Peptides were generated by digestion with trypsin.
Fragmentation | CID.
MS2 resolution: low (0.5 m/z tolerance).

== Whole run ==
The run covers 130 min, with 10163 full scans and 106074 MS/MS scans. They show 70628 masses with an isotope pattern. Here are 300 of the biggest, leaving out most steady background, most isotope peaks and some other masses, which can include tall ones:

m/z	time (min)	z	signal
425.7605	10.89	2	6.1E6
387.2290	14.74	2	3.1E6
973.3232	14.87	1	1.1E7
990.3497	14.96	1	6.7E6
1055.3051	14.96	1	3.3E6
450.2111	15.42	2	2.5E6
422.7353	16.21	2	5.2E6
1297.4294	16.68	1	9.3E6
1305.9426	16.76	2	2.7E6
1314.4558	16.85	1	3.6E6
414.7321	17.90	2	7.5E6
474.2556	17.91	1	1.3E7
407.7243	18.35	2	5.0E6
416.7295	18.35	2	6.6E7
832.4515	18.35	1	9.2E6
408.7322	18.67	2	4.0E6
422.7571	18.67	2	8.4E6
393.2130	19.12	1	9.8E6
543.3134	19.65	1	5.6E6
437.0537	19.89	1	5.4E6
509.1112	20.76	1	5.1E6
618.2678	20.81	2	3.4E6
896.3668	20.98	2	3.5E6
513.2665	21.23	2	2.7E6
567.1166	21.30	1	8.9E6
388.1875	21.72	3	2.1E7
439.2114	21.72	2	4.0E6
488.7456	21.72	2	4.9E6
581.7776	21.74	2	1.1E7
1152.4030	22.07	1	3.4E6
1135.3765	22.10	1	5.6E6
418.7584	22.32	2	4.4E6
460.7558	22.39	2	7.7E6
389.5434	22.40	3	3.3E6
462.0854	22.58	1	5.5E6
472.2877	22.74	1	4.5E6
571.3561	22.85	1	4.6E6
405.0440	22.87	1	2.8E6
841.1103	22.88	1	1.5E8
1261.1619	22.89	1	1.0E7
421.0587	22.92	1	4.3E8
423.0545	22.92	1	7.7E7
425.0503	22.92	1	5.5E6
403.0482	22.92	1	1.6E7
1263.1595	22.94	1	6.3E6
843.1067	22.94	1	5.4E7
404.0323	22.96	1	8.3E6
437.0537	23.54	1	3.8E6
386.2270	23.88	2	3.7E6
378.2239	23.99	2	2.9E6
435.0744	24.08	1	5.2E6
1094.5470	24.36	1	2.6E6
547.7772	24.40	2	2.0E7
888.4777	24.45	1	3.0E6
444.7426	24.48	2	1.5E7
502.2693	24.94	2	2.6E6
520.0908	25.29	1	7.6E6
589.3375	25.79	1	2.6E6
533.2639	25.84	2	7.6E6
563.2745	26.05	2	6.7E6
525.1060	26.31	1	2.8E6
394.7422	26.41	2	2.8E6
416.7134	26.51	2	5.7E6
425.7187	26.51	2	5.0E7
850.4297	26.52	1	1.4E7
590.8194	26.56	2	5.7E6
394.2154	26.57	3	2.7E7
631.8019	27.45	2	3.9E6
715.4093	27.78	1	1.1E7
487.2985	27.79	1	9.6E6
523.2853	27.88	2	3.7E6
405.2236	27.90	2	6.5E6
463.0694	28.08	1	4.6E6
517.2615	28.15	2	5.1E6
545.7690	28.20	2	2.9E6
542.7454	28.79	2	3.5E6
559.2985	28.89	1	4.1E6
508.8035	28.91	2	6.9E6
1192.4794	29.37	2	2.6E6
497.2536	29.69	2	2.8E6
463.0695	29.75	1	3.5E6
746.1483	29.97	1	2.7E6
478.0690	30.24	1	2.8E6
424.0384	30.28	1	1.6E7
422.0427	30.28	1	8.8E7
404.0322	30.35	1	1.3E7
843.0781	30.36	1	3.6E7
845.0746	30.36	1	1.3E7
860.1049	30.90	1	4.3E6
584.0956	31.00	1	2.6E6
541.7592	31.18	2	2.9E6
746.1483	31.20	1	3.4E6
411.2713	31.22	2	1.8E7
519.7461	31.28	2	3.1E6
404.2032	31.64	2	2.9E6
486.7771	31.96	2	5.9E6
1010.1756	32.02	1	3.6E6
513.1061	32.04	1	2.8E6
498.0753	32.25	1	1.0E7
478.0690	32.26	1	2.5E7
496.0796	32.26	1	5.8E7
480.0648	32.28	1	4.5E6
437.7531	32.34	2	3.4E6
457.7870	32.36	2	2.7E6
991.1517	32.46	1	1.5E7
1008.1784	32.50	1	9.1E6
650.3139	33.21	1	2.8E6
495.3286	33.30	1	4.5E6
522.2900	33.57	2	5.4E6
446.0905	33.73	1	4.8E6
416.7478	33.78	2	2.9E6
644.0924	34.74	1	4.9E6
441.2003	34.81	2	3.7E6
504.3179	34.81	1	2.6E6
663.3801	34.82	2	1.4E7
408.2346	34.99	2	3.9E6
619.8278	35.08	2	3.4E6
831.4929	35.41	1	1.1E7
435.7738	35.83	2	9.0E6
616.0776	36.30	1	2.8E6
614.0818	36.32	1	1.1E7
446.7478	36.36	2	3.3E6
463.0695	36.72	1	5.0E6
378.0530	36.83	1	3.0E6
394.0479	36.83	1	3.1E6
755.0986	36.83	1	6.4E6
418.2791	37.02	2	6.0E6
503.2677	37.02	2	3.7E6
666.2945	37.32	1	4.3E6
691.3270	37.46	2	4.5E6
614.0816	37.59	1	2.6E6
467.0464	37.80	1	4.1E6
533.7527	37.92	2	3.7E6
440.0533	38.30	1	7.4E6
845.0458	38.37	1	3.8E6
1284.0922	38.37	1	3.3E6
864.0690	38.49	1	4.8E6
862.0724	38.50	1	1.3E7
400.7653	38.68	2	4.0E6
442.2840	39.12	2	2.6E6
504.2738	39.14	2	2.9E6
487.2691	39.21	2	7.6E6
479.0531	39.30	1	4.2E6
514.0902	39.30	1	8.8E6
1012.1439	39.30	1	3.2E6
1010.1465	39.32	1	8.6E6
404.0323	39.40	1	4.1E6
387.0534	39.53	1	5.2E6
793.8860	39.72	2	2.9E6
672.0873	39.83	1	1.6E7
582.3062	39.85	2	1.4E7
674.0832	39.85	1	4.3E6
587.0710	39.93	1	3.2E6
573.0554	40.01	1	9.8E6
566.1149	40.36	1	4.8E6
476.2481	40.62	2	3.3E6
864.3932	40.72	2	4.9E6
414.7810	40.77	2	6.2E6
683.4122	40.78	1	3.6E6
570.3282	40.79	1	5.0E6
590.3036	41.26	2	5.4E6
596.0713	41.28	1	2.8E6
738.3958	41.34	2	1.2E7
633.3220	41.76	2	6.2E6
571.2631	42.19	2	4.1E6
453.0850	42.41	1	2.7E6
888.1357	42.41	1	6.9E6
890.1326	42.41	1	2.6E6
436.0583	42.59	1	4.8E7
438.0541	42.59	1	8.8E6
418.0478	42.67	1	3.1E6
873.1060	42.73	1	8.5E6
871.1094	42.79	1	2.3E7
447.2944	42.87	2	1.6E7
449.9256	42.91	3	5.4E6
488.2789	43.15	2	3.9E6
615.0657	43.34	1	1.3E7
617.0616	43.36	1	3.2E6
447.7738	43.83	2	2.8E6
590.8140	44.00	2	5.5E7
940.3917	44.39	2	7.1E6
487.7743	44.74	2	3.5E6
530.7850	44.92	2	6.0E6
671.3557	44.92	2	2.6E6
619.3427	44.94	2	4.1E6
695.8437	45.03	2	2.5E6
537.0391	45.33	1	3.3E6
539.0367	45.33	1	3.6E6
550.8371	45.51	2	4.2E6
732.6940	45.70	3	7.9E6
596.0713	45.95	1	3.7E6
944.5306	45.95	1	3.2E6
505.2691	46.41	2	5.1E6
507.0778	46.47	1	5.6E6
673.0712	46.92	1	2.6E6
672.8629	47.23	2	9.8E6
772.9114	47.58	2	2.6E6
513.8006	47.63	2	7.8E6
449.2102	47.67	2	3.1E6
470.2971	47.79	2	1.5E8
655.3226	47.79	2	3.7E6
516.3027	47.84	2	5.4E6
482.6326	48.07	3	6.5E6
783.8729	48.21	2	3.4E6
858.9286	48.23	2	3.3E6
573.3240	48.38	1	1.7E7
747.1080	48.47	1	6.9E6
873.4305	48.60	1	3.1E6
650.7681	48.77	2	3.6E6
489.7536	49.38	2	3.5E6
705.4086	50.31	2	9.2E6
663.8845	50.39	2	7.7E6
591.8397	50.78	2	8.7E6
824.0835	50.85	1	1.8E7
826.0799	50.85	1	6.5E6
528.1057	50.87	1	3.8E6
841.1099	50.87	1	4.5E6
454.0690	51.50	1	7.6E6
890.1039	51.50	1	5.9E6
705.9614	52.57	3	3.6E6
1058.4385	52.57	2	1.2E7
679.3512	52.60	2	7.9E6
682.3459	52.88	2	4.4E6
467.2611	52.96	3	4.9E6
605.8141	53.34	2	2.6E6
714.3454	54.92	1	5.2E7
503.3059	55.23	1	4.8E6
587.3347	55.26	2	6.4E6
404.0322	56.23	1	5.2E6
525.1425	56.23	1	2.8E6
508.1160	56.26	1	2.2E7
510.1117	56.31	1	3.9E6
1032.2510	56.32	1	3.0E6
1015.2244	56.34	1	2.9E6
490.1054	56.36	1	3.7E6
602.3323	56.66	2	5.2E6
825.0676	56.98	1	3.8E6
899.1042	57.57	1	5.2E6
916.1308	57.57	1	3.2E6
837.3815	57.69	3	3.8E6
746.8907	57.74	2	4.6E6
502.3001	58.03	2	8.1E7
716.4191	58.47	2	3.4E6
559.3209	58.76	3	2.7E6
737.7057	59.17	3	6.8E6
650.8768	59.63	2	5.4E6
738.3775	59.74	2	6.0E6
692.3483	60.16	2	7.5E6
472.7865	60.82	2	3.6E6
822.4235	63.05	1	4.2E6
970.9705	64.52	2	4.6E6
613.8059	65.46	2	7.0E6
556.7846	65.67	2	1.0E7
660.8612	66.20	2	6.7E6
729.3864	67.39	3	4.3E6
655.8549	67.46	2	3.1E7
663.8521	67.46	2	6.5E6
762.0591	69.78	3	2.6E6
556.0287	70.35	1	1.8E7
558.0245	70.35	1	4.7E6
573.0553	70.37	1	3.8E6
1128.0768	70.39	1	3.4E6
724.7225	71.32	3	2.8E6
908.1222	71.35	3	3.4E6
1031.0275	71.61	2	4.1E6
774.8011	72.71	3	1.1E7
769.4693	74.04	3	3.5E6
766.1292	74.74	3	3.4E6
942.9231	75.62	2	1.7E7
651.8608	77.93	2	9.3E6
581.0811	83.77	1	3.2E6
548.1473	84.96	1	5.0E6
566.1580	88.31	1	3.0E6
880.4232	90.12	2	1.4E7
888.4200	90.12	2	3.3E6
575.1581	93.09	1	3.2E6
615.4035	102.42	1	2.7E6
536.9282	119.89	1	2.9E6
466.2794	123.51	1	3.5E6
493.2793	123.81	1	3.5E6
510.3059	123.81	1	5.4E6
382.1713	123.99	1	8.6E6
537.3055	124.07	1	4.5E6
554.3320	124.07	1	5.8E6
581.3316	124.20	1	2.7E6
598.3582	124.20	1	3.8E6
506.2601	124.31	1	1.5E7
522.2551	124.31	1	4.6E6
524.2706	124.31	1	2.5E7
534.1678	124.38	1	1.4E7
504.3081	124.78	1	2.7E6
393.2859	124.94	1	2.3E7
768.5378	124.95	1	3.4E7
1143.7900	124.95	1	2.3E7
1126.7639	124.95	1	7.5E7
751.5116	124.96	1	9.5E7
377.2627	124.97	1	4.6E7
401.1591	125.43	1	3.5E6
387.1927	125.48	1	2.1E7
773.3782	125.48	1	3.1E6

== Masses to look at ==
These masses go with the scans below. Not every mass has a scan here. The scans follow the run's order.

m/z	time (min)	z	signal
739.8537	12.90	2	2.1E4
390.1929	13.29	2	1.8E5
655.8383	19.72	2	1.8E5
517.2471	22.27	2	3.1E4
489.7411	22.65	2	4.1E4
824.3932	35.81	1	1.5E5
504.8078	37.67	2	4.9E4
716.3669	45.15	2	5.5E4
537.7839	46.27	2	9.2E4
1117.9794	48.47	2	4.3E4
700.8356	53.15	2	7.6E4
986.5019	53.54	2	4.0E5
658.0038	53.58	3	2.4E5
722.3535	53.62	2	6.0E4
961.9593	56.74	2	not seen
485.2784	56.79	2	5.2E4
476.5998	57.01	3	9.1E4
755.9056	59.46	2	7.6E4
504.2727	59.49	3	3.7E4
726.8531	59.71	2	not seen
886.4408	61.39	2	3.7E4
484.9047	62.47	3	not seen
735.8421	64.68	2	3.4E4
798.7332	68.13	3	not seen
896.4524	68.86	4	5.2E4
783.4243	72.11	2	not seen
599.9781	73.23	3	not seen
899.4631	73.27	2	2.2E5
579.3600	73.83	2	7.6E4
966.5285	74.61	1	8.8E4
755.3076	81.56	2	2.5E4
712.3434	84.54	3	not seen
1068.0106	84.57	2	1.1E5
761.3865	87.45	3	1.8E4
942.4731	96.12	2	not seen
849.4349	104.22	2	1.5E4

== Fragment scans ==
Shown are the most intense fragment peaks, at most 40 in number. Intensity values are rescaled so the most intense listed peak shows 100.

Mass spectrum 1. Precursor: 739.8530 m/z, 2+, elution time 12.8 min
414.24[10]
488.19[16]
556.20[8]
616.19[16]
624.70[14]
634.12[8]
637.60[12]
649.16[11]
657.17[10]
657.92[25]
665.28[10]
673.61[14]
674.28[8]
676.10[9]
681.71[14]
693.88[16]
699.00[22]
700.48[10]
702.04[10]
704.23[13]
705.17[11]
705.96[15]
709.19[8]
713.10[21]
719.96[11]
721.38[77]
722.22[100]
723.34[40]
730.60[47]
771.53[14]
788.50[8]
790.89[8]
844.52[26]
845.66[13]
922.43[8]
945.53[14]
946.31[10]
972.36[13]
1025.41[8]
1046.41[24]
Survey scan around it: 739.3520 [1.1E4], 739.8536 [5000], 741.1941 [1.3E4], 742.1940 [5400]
Best match: AGTTTTTGGGGGAAQGGR via the M+1 peak (0.99)
Annotated peaks: 488.19 = y5, 844.52 = y11, 945.53 = y12, 1046.41 = y13, 634.12 = b7, 414.24 = b5-H2O, 972.36 = b13-H2O, 673.61 = y8 or b8-H2O, 845.66 = y11 M+1

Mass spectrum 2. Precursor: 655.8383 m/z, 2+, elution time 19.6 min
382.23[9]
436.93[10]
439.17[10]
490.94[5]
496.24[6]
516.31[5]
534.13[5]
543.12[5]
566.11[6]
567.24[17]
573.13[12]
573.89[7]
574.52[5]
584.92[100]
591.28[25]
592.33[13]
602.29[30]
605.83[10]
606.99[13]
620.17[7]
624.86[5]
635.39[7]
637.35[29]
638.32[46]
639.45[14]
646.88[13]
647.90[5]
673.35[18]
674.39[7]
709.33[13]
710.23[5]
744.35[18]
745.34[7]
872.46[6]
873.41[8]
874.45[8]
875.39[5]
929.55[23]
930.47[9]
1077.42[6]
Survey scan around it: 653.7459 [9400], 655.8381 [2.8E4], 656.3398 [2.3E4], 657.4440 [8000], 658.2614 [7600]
Best match: AAPAAGGAAAPAAESK (0.99)
Annotated peaks: 602.29 = y6, 673.35 = y7, 744.35 = y8, 872.46 = y10, 436.93 = y10++, 929.55 = y11, 584.92 = y14++, 382.23 = b5, 439.17 = b6, 496.24 = b7, 567.24 = b8, 638.32 = b9, 709.33 = b10, 1077.42 = b14, 646.88 = parent-H2O++, 639.45 = b9 M+1, 674.39 = y7 M+1, 710.23 = b10 M+1, 745.34 = y8 M+1

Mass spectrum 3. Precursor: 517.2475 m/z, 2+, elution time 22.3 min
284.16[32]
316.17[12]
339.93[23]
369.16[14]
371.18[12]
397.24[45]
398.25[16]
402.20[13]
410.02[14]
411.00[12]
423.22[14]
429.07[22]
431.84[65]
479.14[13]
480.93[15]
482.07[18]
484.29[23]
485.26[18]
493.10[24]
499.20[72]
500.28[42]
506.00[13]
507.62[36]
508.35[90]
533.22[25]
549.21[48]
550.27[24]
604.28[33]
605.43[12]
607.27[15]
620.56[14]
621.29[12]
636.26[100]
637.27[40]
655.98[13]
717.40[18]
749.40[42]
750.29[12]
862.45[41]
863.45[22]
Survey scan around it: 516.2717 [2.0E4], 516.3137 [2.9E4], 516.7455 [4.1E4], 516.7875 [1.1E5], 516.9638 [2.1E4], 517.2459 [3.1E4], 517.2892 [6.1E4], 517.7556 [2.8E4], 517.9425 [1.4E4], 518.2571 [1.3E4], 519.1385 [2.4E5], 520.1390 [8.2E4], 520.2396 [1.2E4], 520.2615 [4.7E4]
Best match: DAELAGEEAK via the M+1 peak (0.70); alternatively something unlisted (0.30)
Annotated peaks: 533.22 = y5, 604.28 = y6, 717.40 = y7, 316.17 = b3, 429.07 = b4, 507.62 = parent-H2O++, 605.43 = y6 M+1

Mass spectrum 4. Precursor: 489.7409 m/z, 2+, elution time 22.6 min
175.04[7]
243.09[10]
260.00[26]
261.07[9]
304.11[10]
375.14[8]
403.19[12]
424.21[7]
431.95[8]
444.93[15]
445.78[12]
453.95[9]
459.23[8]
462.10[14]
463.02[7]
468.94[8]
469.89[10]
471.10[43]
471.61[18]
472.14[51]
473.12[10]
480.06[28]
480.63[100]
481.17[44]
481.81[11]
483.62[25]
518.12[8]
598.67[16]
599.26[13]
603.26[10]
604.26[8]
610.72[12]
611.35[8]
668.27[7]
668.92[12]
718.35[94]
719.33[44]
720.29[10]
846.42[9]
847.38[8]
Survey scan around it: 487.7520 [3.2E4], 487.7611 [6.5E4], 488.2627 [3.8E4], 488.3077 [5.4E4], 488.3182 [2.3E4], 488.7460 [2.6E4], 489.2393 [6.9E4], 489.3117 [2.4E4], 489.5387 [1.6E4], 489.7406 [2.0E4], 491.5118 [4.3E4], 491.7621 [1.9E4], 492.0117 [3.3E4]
Best match: MQDTVVER via the M+1 peak (0.99)
Annotated peaks: 175.04 = y1, 304.11 = y2, 403.19 = y3, 603.26 = y5, 718.35 = y6, 846.42 = y7, 424.21 = y7++, 260.00 = b2, 375.14 = b3, 243.09 = b2-NH3, 459.23 = b4-NH3, 480.63 = parent-H2O++, 481.17 = parent-NH3++, 719.33 = y6 M+1

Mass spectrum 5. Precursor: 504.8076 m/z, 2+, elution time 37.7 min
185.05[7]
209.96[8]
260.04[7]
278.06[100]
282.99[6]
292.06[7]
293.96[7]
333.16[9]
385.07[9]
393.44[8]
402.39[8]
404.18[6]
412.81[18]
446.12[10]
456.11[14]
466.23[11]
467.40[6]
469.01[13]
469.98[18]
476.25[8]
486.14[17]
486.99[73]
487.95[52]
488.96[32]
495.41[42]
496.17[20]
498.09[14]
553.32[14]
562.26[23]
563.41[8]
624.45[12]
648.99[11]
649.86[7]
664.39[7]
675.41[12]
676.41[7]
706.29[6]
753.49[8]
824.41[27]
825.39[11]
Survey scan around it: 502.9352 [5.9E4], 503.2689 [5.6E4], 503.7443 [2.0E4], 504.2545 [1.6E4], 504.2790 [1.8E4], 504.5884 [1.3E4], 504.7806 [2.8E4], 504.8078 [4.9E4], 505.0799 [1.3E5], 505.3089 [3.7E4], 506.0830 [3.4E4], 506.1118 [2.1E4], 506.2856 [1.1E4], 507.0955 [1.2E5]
Best match: AIAEAPPVIK (0.99)
Annotated peaks: 260.04 = y2, 624.45 = y6, 753.49 = y7, 824.41 = y8, 412.81 = y8++, 185.05 = b2, 385.07 = b4, 456.11 = b5 or y4, 553.32 = y5 or b6, 495.41 = parent-H2O++, 825.39 = y8 M+1

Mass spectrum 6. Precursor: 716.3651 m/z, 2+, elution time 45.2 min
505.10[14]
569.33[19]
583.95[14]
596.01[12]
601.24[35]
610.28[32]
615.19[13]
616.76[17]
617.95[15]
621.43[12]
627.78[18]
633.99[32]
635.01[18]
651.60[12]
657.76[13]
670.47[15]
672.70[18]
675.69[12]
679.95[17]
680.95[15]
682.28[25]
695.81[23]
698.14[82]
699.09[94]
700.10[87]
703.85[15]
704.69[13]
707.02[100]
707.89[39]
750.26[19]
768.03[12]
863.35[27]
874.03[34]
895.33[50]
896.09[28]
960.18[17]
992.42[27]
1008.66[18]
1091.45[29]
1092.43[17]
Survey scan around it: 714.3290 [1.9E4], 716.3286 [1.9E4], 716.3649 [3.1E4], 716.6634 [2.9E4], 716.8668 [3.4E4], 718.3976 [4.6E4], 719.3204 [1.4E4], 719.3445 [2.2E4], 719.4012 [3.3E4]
Best match: VLQVELEDETEK (0.99)
Annotated peaks: 750.26 = y6, 863.35 = y7, 992.42 = y8, 1091.45 = y9, 610.28 = y10++, 569.33 = b5, 682.28 = b6, 707.02 = parent-H2O++, 1092.43 = y9 M+1

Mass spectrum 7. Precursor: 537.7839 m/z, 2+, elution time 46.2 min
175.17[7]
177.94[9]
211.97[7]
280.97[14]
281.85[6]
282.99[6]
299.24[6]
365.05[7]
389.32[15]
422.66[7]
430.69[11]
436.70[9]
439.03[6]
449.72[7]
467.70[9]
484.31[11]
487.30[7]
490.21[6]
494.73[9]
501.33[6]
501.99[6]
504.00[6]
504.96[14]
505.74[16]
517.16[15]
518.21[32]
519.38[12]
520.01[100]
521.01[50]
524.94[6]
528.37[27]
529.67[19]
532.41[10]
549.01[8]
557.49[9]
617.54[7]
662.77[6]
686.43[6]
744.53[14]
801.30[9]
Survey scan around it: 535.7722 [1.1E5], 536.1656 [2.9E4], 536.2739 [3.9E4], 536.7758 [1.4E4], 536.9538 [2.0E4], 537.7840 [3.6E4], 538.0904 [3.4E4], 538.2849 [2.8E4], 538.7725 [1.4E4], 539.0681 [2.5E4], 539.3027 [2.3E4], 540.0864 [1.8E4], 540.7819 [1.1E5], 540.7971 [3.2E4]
Best match: AMQLIEDVR (0.99)
Annotated peaks: 389.32 = y3, 518.21 = y4, 744.53 = y6, 436.70 = y7++, 557.49 = b5, 686.43 = b6, 801.30 = b7, 501.33 = y4-NH3, 529.67 = parent-NH3++, 519.38 = y4 M+1

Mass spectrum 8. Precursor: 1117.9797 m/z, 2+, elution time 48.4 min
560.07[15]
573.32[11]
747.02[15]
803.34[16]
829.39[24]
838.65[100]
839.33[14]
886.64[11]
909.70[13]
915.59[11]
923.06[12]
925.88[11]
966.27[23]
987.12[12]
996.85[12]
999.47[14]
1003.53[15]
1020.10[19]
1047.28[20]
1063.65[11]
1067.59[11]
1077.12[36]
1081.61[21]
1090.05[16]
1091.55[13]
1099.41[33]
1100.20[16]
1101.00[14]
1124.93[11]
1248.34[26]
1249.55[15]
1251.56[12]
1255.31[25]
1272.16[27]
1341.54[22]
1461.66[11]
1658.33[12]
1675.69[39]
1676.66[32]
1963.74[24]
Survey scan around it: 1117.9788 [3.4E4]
Best match: TDDIDPGSSVSEDDGGSDTLPR (0.60); alternatively something unlisted (0.40)
Annotated peaks: 1248.34 = y12, 1675.69 = y17, 838.65 = y17++, 1067.59 = y21++, 560.07 = b5, 987.12 = b10, 1963.74 = b20, 829.39 = y17-H2O++, 1676.66 = y17 M+1

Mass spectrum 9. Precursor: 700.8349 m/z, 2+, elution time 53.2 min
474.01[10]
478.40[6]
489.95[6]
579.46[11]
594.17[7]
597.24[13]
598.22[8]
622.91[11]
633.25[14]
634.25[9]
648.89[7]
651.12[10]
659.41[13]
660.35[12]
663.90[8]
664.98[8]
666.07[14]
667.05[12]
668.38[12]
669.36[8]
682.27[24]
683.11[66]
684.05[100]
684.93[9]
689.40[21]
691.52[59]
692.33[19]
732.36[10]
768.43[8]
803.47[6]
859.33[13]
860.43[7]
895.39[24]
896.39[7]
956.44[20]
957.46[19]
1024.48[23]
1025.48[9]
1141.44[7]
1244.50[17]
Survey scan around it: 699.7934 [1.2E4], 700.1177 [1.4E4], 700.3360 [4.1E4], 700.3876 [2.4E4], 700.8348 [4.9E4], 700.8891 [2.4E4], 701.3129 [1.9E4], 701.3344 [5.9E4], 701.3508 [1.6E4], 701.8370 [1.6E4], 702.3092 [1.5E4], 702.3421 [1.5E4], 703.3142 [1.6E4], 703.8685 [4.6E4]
Best match: GVGYEYVEEDLK (0.99)
Annotated peaks: 633.25 = y5, 732.36 = y6, 895.39 = y7, 1024.48 = y8, 594.17 = y9++, 1244.50 = y10, 622.91 = y10++, 768.43 = b7, 1141.44 = b10, 691.52 = parent-H2O++, 896.39 = y7 M+1, 1025.48 = y8 M+1

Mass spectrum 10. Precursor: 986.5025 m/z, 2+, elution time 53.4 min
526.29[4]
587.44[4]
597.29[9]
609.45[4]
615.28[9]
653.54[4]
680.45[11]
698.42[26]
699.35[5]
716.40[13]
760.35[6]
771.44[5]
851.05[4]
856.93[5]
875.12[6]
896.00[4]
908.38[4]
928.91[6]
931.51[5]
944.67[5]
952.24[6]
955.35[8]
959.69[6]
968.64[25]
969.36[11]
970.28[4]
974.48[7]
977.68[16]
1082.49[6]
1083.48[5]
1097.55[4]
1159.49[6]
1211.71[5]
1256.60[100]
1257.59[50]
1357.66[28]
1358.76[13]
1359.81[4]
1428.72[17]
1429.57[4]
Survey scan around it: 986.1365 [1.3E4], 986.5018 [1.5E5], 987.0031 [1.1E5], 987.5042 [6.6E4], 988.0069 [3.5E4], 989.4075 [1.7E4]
Best match: ELTSLATPGQVDQTQLDR (0.90)
Annotated peaks: 760.35 = y6, 974.48 = y8, 1159.49 = y10, 1256.60 = y11, 1357.66 = y12, 1428.72 = y13, 771.44 = y14++, 615.28 = b6, 716.40 = b7, 1097.55 = b11, 526.29 = b5-H2O, 597.29 = b6-H2O, 698.42 = b7-H2O, 587.44 = a6, 977.68 = parent-H2O++, 1257.59 = y11 M+1, 1358.76 = y12 M+1, 1429.57 = y13 M+1

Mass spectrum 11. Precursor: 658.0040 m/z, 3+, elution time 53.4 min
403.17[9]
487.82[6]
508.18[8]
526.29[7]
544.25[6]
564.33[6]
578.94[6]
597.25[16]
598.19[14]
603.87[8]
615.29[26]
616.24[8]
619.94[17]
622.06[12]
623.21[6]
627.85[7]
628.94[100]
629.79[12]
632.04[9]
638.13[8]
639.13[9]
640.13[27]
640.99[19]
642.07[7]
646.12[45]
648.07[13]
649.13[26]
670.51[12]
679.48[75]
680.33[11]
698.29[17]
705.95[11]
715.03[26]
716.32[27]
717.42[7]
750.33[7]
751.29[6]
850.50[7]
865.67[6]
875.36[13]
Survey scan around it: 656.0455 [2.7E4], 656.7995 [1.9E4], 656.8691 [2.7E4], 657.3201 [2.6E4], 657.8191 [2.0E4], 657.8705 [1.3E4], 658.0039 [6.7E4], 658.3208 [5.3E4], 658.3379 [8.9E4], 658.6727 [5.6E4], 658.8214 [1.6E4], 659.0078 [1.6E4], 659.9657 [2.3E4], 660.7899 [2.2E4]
Best match: ELTSLATPGQVDQTQLDR (0.90)
Annotated peaks: 403.17 = y3, 875.36 = y7, 487.82 = y8++, 628.94 = y11++, 679.48 = y12++, 715.03 = y13++, 865.67 = y16++, 544.25 = b5, 615.29 = b6, 716.32 = b7, 619.94 = y11-H2O++, 705.95 = y13-H2O++, 526.29 = b5-H2O, 597.25 = b6-H2O, 698.29 = b7-H2O, 616.24 = b6 M+1, 717.42 = b7 M+1

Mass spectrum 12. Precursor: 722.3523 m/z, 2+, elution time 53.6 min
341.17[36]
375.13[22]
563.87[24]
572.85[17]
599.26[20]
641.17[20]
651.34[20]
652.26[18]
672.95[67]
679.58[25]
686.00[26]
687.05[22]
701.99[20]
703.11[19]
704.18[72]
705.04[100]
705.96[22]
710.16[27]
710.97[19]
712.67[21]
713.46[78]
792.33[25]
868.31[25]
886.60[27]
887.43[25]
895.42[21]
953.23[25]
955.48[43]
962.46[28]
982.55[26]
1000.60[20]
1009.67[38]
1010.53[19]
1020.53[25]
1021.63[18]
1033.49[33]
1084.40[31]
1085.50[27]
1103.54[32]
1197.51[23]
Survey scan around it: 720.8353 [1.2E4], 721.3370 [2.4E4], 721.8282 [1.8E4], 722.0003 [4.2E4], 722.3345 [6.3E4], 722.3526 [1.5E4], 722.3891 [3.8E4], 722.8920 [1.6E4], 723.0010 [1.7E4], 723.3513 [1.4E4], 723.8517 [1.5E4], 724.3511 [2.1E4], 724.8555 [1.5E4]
Best match: VFLEYADVDGSTK (0.75); alternatively something unlisted (0.25)
Annotated peaks: 792.33 = y8, 955.48 = y9, 1084.40 = y10, 1197.51 = y11, 599.26 = y11++, 672.95 = y12++, 375.13 = y4-NH3, 713.46 = parent-H2O++, 1085.50 = y10 M+1

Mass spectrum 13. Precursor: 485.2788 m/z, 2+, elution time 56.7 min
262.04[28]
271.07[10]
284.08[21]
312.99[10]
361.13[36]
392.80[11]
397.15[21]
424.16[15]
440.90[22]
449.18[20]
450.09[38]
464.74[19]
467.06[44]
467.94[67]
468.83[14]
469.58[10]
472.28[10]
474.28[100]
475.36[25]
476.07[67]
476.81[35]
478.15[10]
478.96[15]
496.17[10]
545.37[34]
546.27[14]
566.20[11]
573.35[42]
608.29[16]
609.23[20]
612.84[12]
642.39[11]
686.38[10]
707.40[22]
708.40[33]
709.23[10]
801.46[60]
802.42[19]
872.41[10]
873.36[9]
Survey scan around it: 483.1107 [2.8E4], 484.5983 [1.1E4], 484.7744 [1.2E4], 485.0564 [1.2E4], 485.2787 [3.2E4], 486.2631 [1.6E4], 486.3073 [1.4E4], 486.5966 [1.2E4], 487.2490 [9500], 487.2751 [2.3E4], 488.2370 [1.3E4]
Best match: PADLVLWR (0.95); alternatively PADVLLWR (0.05)
More than one peptide fits the precursor and some of the fragments.
Annotated peaks under the best match: 361.13 = y2, 474.28 = y3, 573.35 = y4, 686.38 = y5, 801.46 = y6, 872.41 = y7, 284.08 = b3, 397.15 = b4, 496.17 = b5, 609.23 = b6, 478.15 = b5-H2O, 476.07 = parent-H2O++, 475.36 = y3 M+1, 802.42 = y6 M+1

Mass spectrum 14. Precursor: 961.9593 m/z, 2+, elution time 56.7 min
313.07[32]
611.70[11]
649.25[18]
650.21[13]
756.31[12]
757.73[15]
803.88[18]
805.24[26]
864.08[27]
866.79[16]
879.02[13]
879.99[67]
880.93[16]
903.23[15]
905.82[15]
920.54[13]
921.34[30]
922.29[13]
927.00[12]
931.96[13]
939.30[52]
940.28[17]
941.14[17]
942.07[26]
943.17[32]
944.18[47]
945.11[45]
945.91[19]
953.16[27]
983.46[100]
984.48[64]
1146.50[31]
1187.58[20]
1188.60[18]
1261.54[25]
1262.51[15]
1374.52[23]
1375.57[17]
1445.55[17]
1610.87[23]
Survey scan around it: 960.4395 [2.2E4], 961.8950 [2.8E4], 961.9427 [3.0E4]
Best match: SIDGGASFGFPNTPEQAAR via the M+1 peak (0.50); alternatively something unlisted (0.50)
Annotated peaks: 983.46 = y9, 1187.58 = y11, 803.88 = y16++, 939.30 = b10, 921.34 = b10-H2O, 922.29 = b10-H2O M+1, 940.28 = b10 M+1, 984.48 = y9 M+1, 1188.60 = y11 M+1

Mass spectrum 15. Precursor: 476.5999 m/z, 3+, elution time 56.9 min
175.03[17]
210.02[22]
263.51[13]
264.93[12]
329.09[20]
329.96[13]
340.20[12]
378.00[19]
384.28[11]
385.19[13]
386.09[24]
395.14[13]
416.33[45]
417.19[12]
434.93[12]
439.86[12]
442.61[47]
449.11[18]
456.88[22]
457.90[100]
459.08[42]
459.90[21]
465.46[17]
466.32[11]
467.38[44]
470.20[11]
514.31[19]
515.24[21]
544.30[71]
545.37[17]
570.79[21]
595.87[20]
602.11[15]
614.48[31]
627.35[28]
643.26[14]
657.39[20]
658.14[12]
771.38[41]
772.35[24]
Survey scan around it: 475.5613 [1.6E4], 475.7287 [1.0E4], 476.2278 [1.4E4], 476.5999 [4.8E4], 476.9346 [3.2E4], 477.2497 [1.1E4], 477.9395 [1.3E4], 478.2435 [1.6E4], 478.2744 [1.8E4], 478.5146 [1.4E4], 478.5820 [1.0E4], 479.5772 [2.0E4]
Best match: IEVADENIKQLR (0.99)
Annotated peaks: 175.03 = y1, 416.33 = y3, 544.30 = y4, 658.14 = y11++, 442.61 = b8++, 570.79 = b10++, 627.35 = b11++, 395.14 = b4-H2O, 329.09 = b6++ or y5++, 386.09 = b7++ or y6++, 657.39 = y5 or b6, 771.38 = y6 or b7, 417.19 = y3 M+1, 545.37 = y4 M+1

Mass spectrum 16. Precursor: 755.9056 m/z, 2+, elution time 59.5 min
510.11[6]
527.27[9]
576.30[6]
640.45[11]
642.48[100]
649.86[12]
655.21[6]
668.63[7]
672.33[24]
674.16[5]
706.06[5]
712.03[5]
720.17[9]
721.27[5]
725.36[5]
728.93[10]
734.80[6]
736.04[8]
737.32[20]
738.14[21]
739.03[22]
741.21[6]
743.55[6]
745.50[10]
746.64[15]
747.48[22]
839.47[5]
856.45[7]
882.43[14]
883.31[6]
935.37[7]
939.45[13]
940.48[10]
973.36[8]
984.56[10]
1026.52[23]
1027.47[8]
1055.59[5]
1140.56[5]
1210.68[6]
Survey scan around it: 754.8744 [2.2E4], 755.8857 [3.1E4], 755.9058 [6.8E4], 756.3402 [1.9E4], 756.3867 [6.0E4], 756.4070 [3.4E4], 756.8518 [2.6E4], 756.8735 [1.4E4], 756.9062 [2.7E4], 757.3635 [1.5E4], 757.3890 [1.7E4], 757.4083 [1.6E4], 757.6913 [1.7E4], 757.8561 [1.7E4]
Best match: INPMAQVPTIVDGR (0.90)
Annotated peaks: 856.45 = y8, 984.56 = y9, 1055.59 = y10, 642.48 = y12++, 527.27 = b5, 655.21 = b6, 839.47 = y8-NH3, 510.11 = b5-NH3, 737.32 = b7-NH3, 935.37 = b9-NH3

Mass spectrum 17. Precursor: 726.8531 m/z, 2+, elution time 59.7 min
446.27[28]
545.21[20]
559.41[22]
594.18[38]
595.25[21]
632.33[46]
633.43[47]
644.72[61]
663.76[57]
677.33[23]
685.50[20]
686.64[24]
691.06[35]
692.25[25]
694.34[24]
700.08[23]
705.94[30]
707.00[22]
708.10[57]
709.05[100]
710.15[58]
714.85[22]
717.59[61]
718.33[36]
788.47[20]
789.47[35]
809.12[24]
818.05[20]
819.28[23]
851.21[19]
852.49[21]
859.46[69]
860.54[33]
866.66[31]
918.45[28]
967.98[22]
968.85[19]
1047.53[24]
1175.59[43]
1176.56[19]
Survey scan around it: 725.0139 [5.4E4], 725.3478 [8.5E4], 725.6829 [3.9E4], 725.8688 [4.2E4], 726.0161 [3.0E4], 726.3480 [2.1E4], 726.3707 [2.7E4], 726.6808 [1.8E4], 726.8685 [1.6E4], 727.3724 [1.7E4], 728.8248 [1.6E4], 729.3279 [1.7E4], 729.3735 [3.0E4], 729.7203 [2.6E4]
Best match: DEEGYPAFALVNK (0.30); alternatively DEEGYPAFAIVNK (0.30); alternatively something unlisted (0.40)
These differ only by I and L, which have the same mass.
Annotated peaks under the best match: 859.46 = y8, 594.18 = b5, 691.06 = b6, 717.59 = parent-H2O++, 860.54 = y8 M+1

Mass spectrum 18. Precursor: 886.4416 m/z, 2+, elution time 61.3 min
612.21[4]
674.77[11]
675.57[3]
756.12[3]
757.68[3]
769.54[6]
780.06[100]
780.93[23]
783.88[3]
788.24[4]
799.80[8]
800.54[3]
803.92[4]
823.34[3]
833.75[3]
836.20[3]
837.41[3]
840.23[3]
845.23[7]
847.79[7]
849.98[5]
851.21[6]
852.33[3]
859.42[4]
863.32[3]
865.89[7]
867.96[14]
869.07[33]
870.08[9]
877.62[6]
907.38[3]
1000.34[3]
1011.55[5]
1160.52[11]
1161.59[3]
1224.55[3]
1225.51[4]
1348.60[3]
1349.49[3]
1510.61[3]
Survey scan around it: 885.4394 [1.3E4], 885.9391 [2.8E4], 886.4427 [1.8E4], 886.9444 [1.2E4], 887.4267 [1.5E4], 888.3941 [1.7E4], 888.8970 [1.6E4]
Best match: no confident match

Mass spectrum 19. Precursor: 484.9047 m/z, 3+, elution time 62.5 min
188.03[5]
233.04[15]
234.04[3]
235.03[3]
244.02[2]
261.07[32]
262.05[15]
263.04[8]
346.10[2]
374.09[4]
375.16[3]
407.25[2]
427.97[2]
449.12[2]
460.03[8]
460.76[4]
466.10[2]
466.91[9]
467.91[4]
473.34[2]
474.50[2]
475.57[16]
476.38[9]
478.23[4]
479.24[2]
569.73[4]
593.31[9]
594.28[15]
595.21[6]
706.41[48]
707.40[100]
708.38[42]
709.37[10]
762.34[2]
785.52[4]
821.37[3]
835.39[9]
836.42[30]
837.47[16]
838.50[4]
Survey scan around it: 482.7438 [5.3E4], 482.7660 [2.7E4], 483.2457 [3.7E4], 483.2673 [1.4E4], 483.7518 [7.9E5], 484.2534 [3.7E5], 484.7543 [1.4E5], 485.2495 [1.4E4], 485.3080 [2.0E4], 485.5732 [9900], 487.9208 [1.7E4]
Best match: DEEGYPAFALVNK (0.45); alternatively DEEGYPAFAIVNK (0.45)
These differ only by I and L, which have the same mass.
Annotated peaks under the best match: 261.07 = y2, 473.34 = y4, 374.09 = b3, 594.28 = b5, 244.02 = y2-NH3, 595.21 = b5 M+1

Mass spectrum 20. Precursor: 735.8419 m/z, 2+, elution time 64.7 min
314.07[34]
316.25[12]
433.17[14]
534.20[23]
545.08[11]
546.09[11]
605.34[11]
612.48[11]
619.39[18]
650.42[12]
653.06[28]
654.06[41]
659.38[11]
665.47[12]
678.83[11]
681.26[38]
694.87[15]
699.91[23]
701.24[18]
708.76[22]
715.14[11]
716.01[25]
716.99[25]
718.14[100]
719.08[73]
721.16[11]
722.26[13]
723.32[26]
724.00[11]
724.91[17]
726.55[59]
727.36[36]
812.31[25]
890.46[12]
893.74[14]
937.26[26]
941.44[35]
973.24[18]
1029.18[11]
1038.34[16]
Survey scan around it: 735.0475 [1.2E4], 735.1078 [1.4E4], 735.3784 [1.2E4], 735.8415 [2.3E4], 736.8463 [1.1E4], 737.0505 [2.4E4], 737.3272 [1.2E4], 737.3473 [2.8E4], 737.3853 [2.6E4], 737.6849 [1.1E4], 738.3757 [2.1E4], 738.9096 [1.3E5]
Best match: SLSELEMFTEER (0.90)
Annotated peaks: 433.17 = y3, 534.20 = y4, 681.26 = y5, 812.31 = y6, 941.44 = y7, 659.38 = b6, 937.26 = b8, 1038.34 = b9, 726.55 = parent-H2O++

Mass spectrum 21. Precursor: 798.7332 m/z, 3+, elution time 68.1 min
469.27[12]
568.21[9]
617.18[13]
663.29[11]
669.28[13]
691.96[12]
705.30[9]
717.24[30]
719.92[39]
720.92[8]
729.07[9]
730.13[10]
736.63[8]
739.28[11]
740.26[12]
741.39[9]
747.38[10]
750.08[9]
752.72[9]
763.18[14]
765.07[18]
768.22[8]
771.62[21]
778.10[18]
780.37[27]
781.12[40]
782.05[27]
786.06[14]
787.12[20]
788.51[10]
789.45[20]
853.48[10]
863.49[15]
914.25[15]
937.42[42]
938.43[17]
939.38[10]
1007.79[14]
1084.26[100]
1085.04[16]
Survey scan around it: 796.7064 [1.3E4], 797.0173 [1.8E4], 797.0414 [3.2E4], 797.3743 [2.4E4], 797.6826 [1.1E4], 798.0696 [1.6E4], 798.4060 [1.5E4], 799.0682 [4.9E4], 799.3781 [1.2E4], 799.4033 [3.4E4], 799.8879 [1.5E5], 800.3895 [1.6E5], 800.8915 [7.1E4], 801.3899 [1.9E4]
Best match: NLPATAQVAAQQGQYLATC(cam)FNK (0.90)
Annotated peaks: 669.28 = y5, 740.26 = y6, 853.48 = y7, 765.07 = y13++, 1084.26 = y20++, 937.42 = b10, 771.62 = b15++, 863.49 = b17++, 568.21 = y4 or b6, 914.25 = b18++ or y16++, 938.43 = b10 M+1

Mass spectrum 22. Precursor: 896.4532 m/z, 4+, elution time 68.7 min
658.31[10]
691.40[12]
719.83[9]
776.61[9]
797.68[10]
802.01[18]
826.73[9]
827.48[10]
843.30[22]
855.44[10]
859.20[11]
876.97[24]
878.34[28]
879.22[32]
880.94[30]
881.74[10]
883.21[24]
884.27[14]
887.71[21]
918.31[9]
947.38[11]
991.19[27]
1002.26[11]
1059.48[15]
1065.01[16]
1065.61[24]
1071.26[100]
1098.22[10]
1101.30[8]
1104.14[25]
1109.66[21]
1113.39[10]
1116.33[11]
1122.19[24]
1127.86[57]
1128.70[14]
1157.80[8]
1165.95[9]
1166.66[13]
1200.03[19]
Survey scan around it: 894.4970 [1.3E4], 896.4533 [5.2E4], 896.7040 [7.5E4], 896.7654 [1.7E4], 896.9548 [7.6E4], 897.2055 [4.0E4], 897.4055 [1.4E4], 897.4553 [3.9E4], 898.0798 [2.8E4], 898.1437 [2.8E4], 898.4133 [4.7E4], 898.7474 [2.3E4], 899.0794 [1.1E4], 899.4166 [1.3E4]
Best match: TTAVGAEIAHSFSSNENTITIGTQHELDPLTTVK (0.90)
Annotated peaks: 658.31 = y6, 776.61 = y14++, 991.19 = y18++, 1071.26 = y30+++, 1127.86 = y32+++, 802.01 = b16++, 859.20 = b17++

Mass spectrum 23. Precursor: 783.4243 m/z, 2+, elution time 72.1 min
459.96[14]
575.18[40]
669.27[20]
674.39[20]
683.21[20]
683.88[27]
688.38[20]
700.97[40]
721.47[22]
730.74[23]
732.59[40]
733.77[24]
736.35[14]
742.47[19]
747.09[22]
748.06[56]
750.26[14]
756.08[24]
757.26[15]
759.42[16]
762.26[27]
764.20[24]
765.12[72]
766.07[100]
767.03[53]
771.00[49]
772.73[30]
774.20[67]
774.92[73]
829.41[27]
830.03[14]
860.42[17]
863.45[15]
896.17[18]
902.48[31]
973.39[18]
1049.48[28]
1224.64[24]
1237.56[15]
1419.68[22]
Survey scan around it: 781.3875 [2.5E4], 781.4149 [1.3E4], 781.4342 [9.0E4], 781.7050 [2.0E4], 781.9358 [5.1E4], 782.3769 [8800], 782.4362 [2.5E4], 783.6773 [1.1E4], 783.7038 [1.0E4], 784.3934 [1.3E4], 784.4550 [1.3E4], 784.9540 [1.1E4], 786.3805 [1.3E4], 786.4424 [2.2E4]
Best match: SLQTSFLTLDEAIK (0.99)
Annotated peaks: 459.96 = y4, 575.18 = y5, 688.38 = y6, 902.48 = y8, 1049.48 = y9, 1237.56 = y11, 683.21 = y12++, 1419.68 = b13, 759.42 = b7-H2O, 860.42 = b8-H2O, 973.39 = b9-H2O, 774.20 = parent-H2O++

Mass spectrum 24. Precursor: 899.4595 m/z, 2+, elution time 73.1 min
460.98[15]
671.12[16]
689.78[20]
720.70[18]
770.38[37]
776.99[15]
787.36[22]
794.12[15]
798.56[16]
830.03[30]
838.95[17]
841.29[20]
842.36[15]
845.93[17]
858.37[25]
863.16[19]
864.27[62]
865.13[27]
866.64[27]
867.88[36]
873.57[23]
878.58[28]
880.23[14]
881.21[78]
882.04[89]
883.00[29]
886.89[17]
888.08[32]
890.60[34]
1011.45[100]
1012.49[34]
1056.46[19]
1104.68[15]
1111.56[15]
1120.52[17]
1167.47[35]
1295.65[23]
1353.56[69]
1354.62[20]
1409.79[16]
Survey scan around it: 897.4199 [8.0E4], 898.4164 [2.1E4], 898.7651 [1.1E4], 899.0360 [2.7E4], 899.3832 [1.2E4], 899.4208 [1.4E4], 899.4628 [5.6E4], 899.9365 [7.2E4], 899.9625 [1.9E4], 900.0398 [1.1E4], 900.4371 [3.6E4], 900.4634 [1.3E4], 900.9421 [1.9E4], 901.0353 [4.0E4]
Best match: ALGFNQGVFTSDMALVK (0.90)
Annotated peaks: 864.27 = y8, 1011.45 = y9, 1167.47 = y11, 1295.65 = y12, 1409.79 = y13, 787.36 = b8, 671.12 = b7-NH3, 890.60 = parent-H2O++, 865.13 = y8 M+1, 1012.49 = y9 M+1

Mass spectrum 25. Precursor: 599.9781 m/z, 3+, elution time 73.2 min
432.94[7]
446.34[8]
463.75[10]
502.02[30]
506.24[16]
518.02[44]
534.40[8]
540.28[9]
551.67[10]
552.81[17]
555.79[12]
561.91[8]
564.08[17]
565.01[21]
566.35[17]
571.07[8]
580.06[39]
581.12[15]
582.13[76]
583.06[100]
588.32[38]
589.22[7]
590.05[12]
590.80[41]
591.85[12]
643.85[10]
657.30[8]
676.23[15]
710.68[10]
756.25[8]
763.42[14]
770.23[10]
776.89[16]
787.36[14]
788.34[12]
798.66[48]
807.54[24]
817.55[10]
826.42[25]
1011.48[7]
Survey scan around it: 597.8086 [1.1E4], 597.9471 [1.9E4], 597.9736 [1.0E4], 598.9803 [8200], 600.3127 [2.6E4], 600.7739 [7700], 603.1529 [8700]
Best match: ALGFNQGVFTSDMALVK (0.90)
Annotated peaks: 676.23 = y6, 763.42 = y7, 432.94 = y8++, 1011.48 = y9, 506.24 = y9++, 555.79 = y10++, 807.54 = y15++, 787.36 = b8, 518.02 = b10++, 561.91 = b11++, 776.89 = b15++, 826.42 = b16++, 552.81 = b11-H2O++, 817.55 = b16-H2O++

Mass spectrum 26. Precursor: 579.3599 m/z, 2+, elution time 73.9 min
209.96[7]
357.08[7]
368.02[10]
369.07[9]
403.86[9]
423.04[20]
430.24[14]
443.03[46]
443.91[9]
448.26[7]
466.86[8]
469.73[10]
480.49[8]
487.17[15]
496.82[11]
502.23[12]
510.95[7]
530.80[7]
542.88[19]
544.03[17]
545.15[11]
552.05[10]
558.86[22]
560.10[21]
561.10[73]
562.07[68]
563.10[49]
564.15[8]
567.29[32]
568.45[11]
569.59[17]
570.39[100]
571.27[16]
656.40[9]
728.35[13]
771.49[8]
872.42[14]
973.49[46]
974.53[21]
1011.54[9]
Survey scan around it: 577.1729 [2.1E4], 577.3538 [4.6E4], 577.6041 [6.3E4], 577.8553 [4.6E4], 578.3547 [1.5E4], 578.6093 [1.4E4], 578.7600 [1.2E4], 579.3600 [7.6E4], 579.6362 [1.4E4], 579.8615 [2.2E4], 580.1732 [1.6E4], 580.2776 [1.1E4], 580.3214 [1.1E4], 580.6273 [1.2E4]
Best match: AITTDILGLIK (0.99)
Annotated peaks: 430.24 = y4, 656.40 = y6, 771.49 = y7, 872.42 = y8, 973.49 = y9, 487.17 = y9++, 502.23 = b5, 728.35 = b7, 1011.54 = b10, 570.39 = parent-H2O++, 974.53 = y9 M+1

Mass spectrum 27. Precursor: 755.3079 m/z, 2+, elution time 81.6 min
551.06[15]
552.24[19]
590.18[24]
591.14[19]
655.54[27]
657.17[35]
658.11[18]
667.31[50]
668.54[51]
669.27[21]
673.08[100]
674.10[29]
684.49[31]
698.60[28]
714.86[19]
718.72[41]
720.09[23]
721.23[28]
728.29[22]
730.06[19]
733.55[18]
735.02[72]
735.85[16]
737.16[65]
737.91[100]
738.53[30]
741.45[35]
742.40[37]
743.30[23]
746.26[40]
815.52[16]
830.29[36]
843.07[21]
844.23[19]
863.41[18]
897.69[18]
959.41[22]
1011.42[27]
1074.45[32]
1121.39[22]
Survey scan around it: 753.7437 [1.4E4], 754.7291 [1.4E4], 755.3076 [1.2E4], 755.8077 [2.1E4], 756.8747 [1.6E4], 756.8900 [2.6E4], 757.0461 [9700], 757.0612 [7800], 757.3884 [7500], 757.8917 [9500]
Best match: (ac)-MDFDEYDYLEK (0.99)
Annotated peaks: 552.24 = y4, 667.31 = y5, 830.29 = y6, 959.41 = y7, 1074.45 = y8, 551.06 = b4, 843.07 = b6, 1121.39 = b8, 746.26 = parent-H2O++

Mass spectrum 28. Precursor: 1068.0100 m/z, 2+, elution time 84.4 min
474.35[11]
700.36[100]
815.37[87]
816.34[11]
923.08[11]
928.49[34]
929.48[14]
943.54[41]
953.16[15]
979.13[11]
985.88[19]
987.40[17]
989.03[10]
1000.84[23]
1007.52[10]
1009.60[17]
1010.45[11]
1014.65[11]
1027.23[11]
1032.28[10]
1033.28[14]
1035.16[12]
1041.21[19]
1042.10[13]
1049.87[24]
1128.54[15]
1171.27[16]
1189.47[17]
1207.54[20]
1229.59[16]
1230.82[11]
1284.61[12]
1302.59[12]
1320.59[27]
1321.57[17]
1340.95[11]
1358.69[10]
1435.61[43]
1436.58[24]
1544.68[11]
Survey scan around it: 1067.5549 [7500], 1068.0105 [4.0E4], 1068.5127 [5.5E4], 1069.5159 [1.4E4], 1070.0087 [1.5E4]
Best match: GMTGMLWETSLLDPEEGIR (0.99)
Annotated peaks: 474.35 = y4, 700.36 = y6, 815.37 = y7, 928.49 = y8, 1128.54 = y10, 1229.59 = y11, 1358.69 = y12, 1544.68 = y13, 1007.52 = b9, 1207.54 = b11, 1320.59 = b12, 1435.61 = b13, 1189.47 = b11-H2O, 1302.59 = b12-H2O, 816.34 = y7 M+1, 929.48 = y8 M+1, 1321.57 = b12 M+1, 1436.58 = b13 M+1

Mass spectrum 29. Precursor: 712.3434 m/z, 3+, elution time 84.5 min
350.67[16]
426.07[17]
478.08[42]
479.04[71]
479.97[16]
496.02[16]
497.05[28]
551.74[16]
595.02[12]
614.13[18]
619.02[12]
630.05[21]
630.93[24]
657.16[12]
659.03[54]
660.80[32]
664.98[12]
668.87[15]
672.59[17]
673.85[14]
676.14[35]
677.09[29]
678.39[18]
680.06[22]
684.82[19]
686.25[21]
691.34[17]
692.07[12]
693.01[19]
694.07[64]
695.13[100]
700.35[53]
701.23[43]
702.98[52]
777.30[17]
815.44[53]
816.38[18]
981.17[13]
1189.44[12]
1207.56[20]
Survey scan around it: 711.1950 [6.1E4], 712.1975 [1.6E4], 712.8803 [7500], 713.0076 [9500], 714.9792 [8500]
Same neutral mass as scan 28, in a different charge state and at about the same time. Recurring here: scan 28's b11, y6 and y7.
Best match: GMTGMLWETSLLDPEEGIR (0.90)
Annotated peaks: 700.35 = y6, 350.67 = y6++, 815.44 = y7, 680.06 = y12++, 478.08 = b5, 777.30 = b7, 1207.56 = b11, 660.80 = b12++, 981.17 = b18++, 816.38 = y7 M+1

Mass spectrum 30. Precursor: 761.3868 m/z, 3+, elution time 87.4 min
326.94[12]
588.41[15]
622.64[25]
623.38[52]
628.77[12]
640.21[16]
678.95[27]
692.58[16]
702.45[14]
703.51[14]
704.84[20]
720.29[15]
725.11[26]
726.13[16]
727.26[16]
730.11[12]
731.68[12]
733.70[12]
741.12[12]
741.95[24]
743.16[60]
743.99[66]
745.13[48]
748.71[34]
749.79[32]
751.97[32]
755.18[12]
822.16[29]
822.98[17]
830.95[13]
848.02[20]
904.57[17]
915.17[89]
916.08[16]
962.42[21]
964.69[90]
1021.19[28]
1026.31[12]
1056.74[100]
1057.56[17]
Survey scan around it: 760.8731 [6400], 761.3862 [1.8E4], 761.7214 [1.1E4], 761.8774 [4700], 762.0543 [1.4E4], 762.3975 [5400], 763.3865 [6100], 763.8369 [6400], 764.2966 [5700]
Best match: AVALVDAFDYTDHYLGSVLGR (0.90)
Annotated peaks: 588.41 = y6, 748.71 = y13++, 822.16 = y14++, 915.17 = y16++, 964.69 = y17++, 1021.19 = y18++, 1056.74 = y19++, 704.84 = y19+++, 640.21 = b7, 848.02 = b15++, 1026.31 = b19++

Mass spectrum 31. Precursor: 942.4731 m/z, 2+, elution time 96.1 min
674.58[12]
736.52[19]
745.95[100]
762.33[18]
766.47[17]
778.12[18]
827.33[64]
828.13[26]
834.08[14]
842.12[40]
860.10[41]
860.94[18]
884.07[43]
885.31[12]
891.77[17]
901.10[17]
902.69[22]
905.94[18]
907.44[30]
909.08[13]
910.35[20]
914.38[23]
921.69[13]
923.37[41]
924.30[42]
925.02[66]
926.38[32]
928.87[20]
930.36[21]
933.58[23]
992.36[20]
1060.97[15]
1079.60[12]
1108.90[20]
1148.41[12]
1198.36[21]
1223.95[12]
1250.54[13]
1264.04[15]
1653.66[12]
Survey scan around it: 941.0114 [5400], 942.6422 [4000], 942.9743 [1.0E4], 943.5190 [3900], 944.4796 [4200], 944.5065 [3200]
Best match: FQSSAVSALQEAAEAYLV (0.60); alternatively something unlisted (0.40)
Annotated peaks: 736.52 = y7, 1148.41 = b11, 1653.66 = b16, 933.58 = parent-H2O++

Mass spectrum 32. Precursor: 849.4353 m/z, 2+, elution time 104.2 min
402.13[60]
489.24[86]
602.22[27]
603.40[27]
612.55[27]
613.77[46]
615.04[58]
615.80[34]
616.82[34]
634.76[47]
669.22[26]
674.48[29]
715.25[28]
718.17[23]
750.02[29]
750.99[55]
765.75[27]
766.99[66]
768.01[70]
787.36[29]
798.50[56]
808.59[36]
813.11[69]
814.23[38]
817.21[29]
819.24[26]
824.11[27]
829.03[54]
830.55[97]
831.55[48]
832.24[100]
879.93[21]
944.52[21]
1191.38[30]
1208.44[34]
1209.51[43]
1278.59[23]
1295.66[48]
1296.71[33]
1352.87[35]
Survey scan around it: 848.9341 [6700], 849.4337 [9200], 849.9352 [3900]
Best match: DMVNFFDLLLSPASK via the M+1 peak (0.75); alternatively something unlisted (0.25)
Annotated peaks: 402.13 = y4, 489.24 = y5, 602.22 = y6, 715.25 = y7, 1208.44 = b10, 1295.66 = b11, 1278.59 = b11-NH3, 1296.71 = b11 M+1

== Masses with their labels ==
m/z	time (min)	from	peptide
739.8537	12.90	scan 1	AGTTTTTGGGGGAAQGGR via the M+1 peak
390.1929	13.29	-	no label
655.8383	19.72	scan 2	AAPAAGGAAAPAAESK
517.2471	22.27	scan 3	DAELAGEEAK via the M+1 peak (uncertain)
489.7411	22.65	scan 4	MQDTVVER via the M+1 peak
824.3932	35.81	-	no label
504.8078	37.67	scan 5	AIAEAPPVIK
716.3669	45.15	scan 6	VLQVELEDETEK
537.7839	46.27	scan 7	AMQLIEDVR
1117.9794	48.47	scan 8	TDDIDPGSSVSEDDGGSDTLPR (uncertain)
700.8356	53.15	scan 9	GVGYEYVEEDLK
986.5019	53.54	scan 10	ELTSLATPGQVDQTQLDR
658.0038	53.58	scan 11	ELTSLATPGQVDQTQLDR
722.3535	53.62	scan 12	VFLEYADVDGSTK (uncertain)
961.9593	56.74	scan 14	SIDGGASFGFPNTPEQAAR via the M+1 peak (uncertain)
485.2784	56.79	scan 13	PADLVLWR
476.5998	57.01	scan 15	IEVADENIKQLR
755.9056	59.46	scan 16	INPMAQVPTIVDGR
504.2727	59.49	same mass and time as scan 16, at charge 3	INPMAQVPTIVDGR
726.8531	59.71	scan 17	DEEGYPAFALVNK (only a guess)
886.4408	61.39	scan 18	no label
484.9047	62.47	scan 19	DEEGYPAFALVNK (I or L uncertain)
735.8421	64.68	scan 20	SLSELEMFTEER
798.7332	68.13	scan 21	NLPATAQVAAQQGQYLATC(cam)FNK
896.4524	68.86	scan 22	TTAVGAEIAHSFSSNENTITIGTQHELDPLTTVK
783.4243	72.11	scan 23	SLQTSFLTLDEAIK
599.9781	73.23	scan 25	ALGFNQGVFTSDMALVK
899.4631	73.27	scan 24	ALGFNQGVFTSDMALVK
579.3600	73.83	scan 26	AITTDILGLIK
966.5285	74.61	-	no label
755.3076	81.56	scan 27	(ac)-MDFDEYDYLEK
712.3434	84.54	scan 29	GMTGMLWETSLLDPEEGIR
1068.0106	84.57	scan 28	GMTGMLWETSLLDPEEGIR
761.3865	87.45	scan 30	AVALVDAFDYTDHYLGSVLGR
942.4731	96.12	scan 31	FQSSAVSALQEAAEAYLV (uncertain)
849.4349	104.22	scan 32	DMVNFFDLLLSPASK via the M+1 peak (uncertain)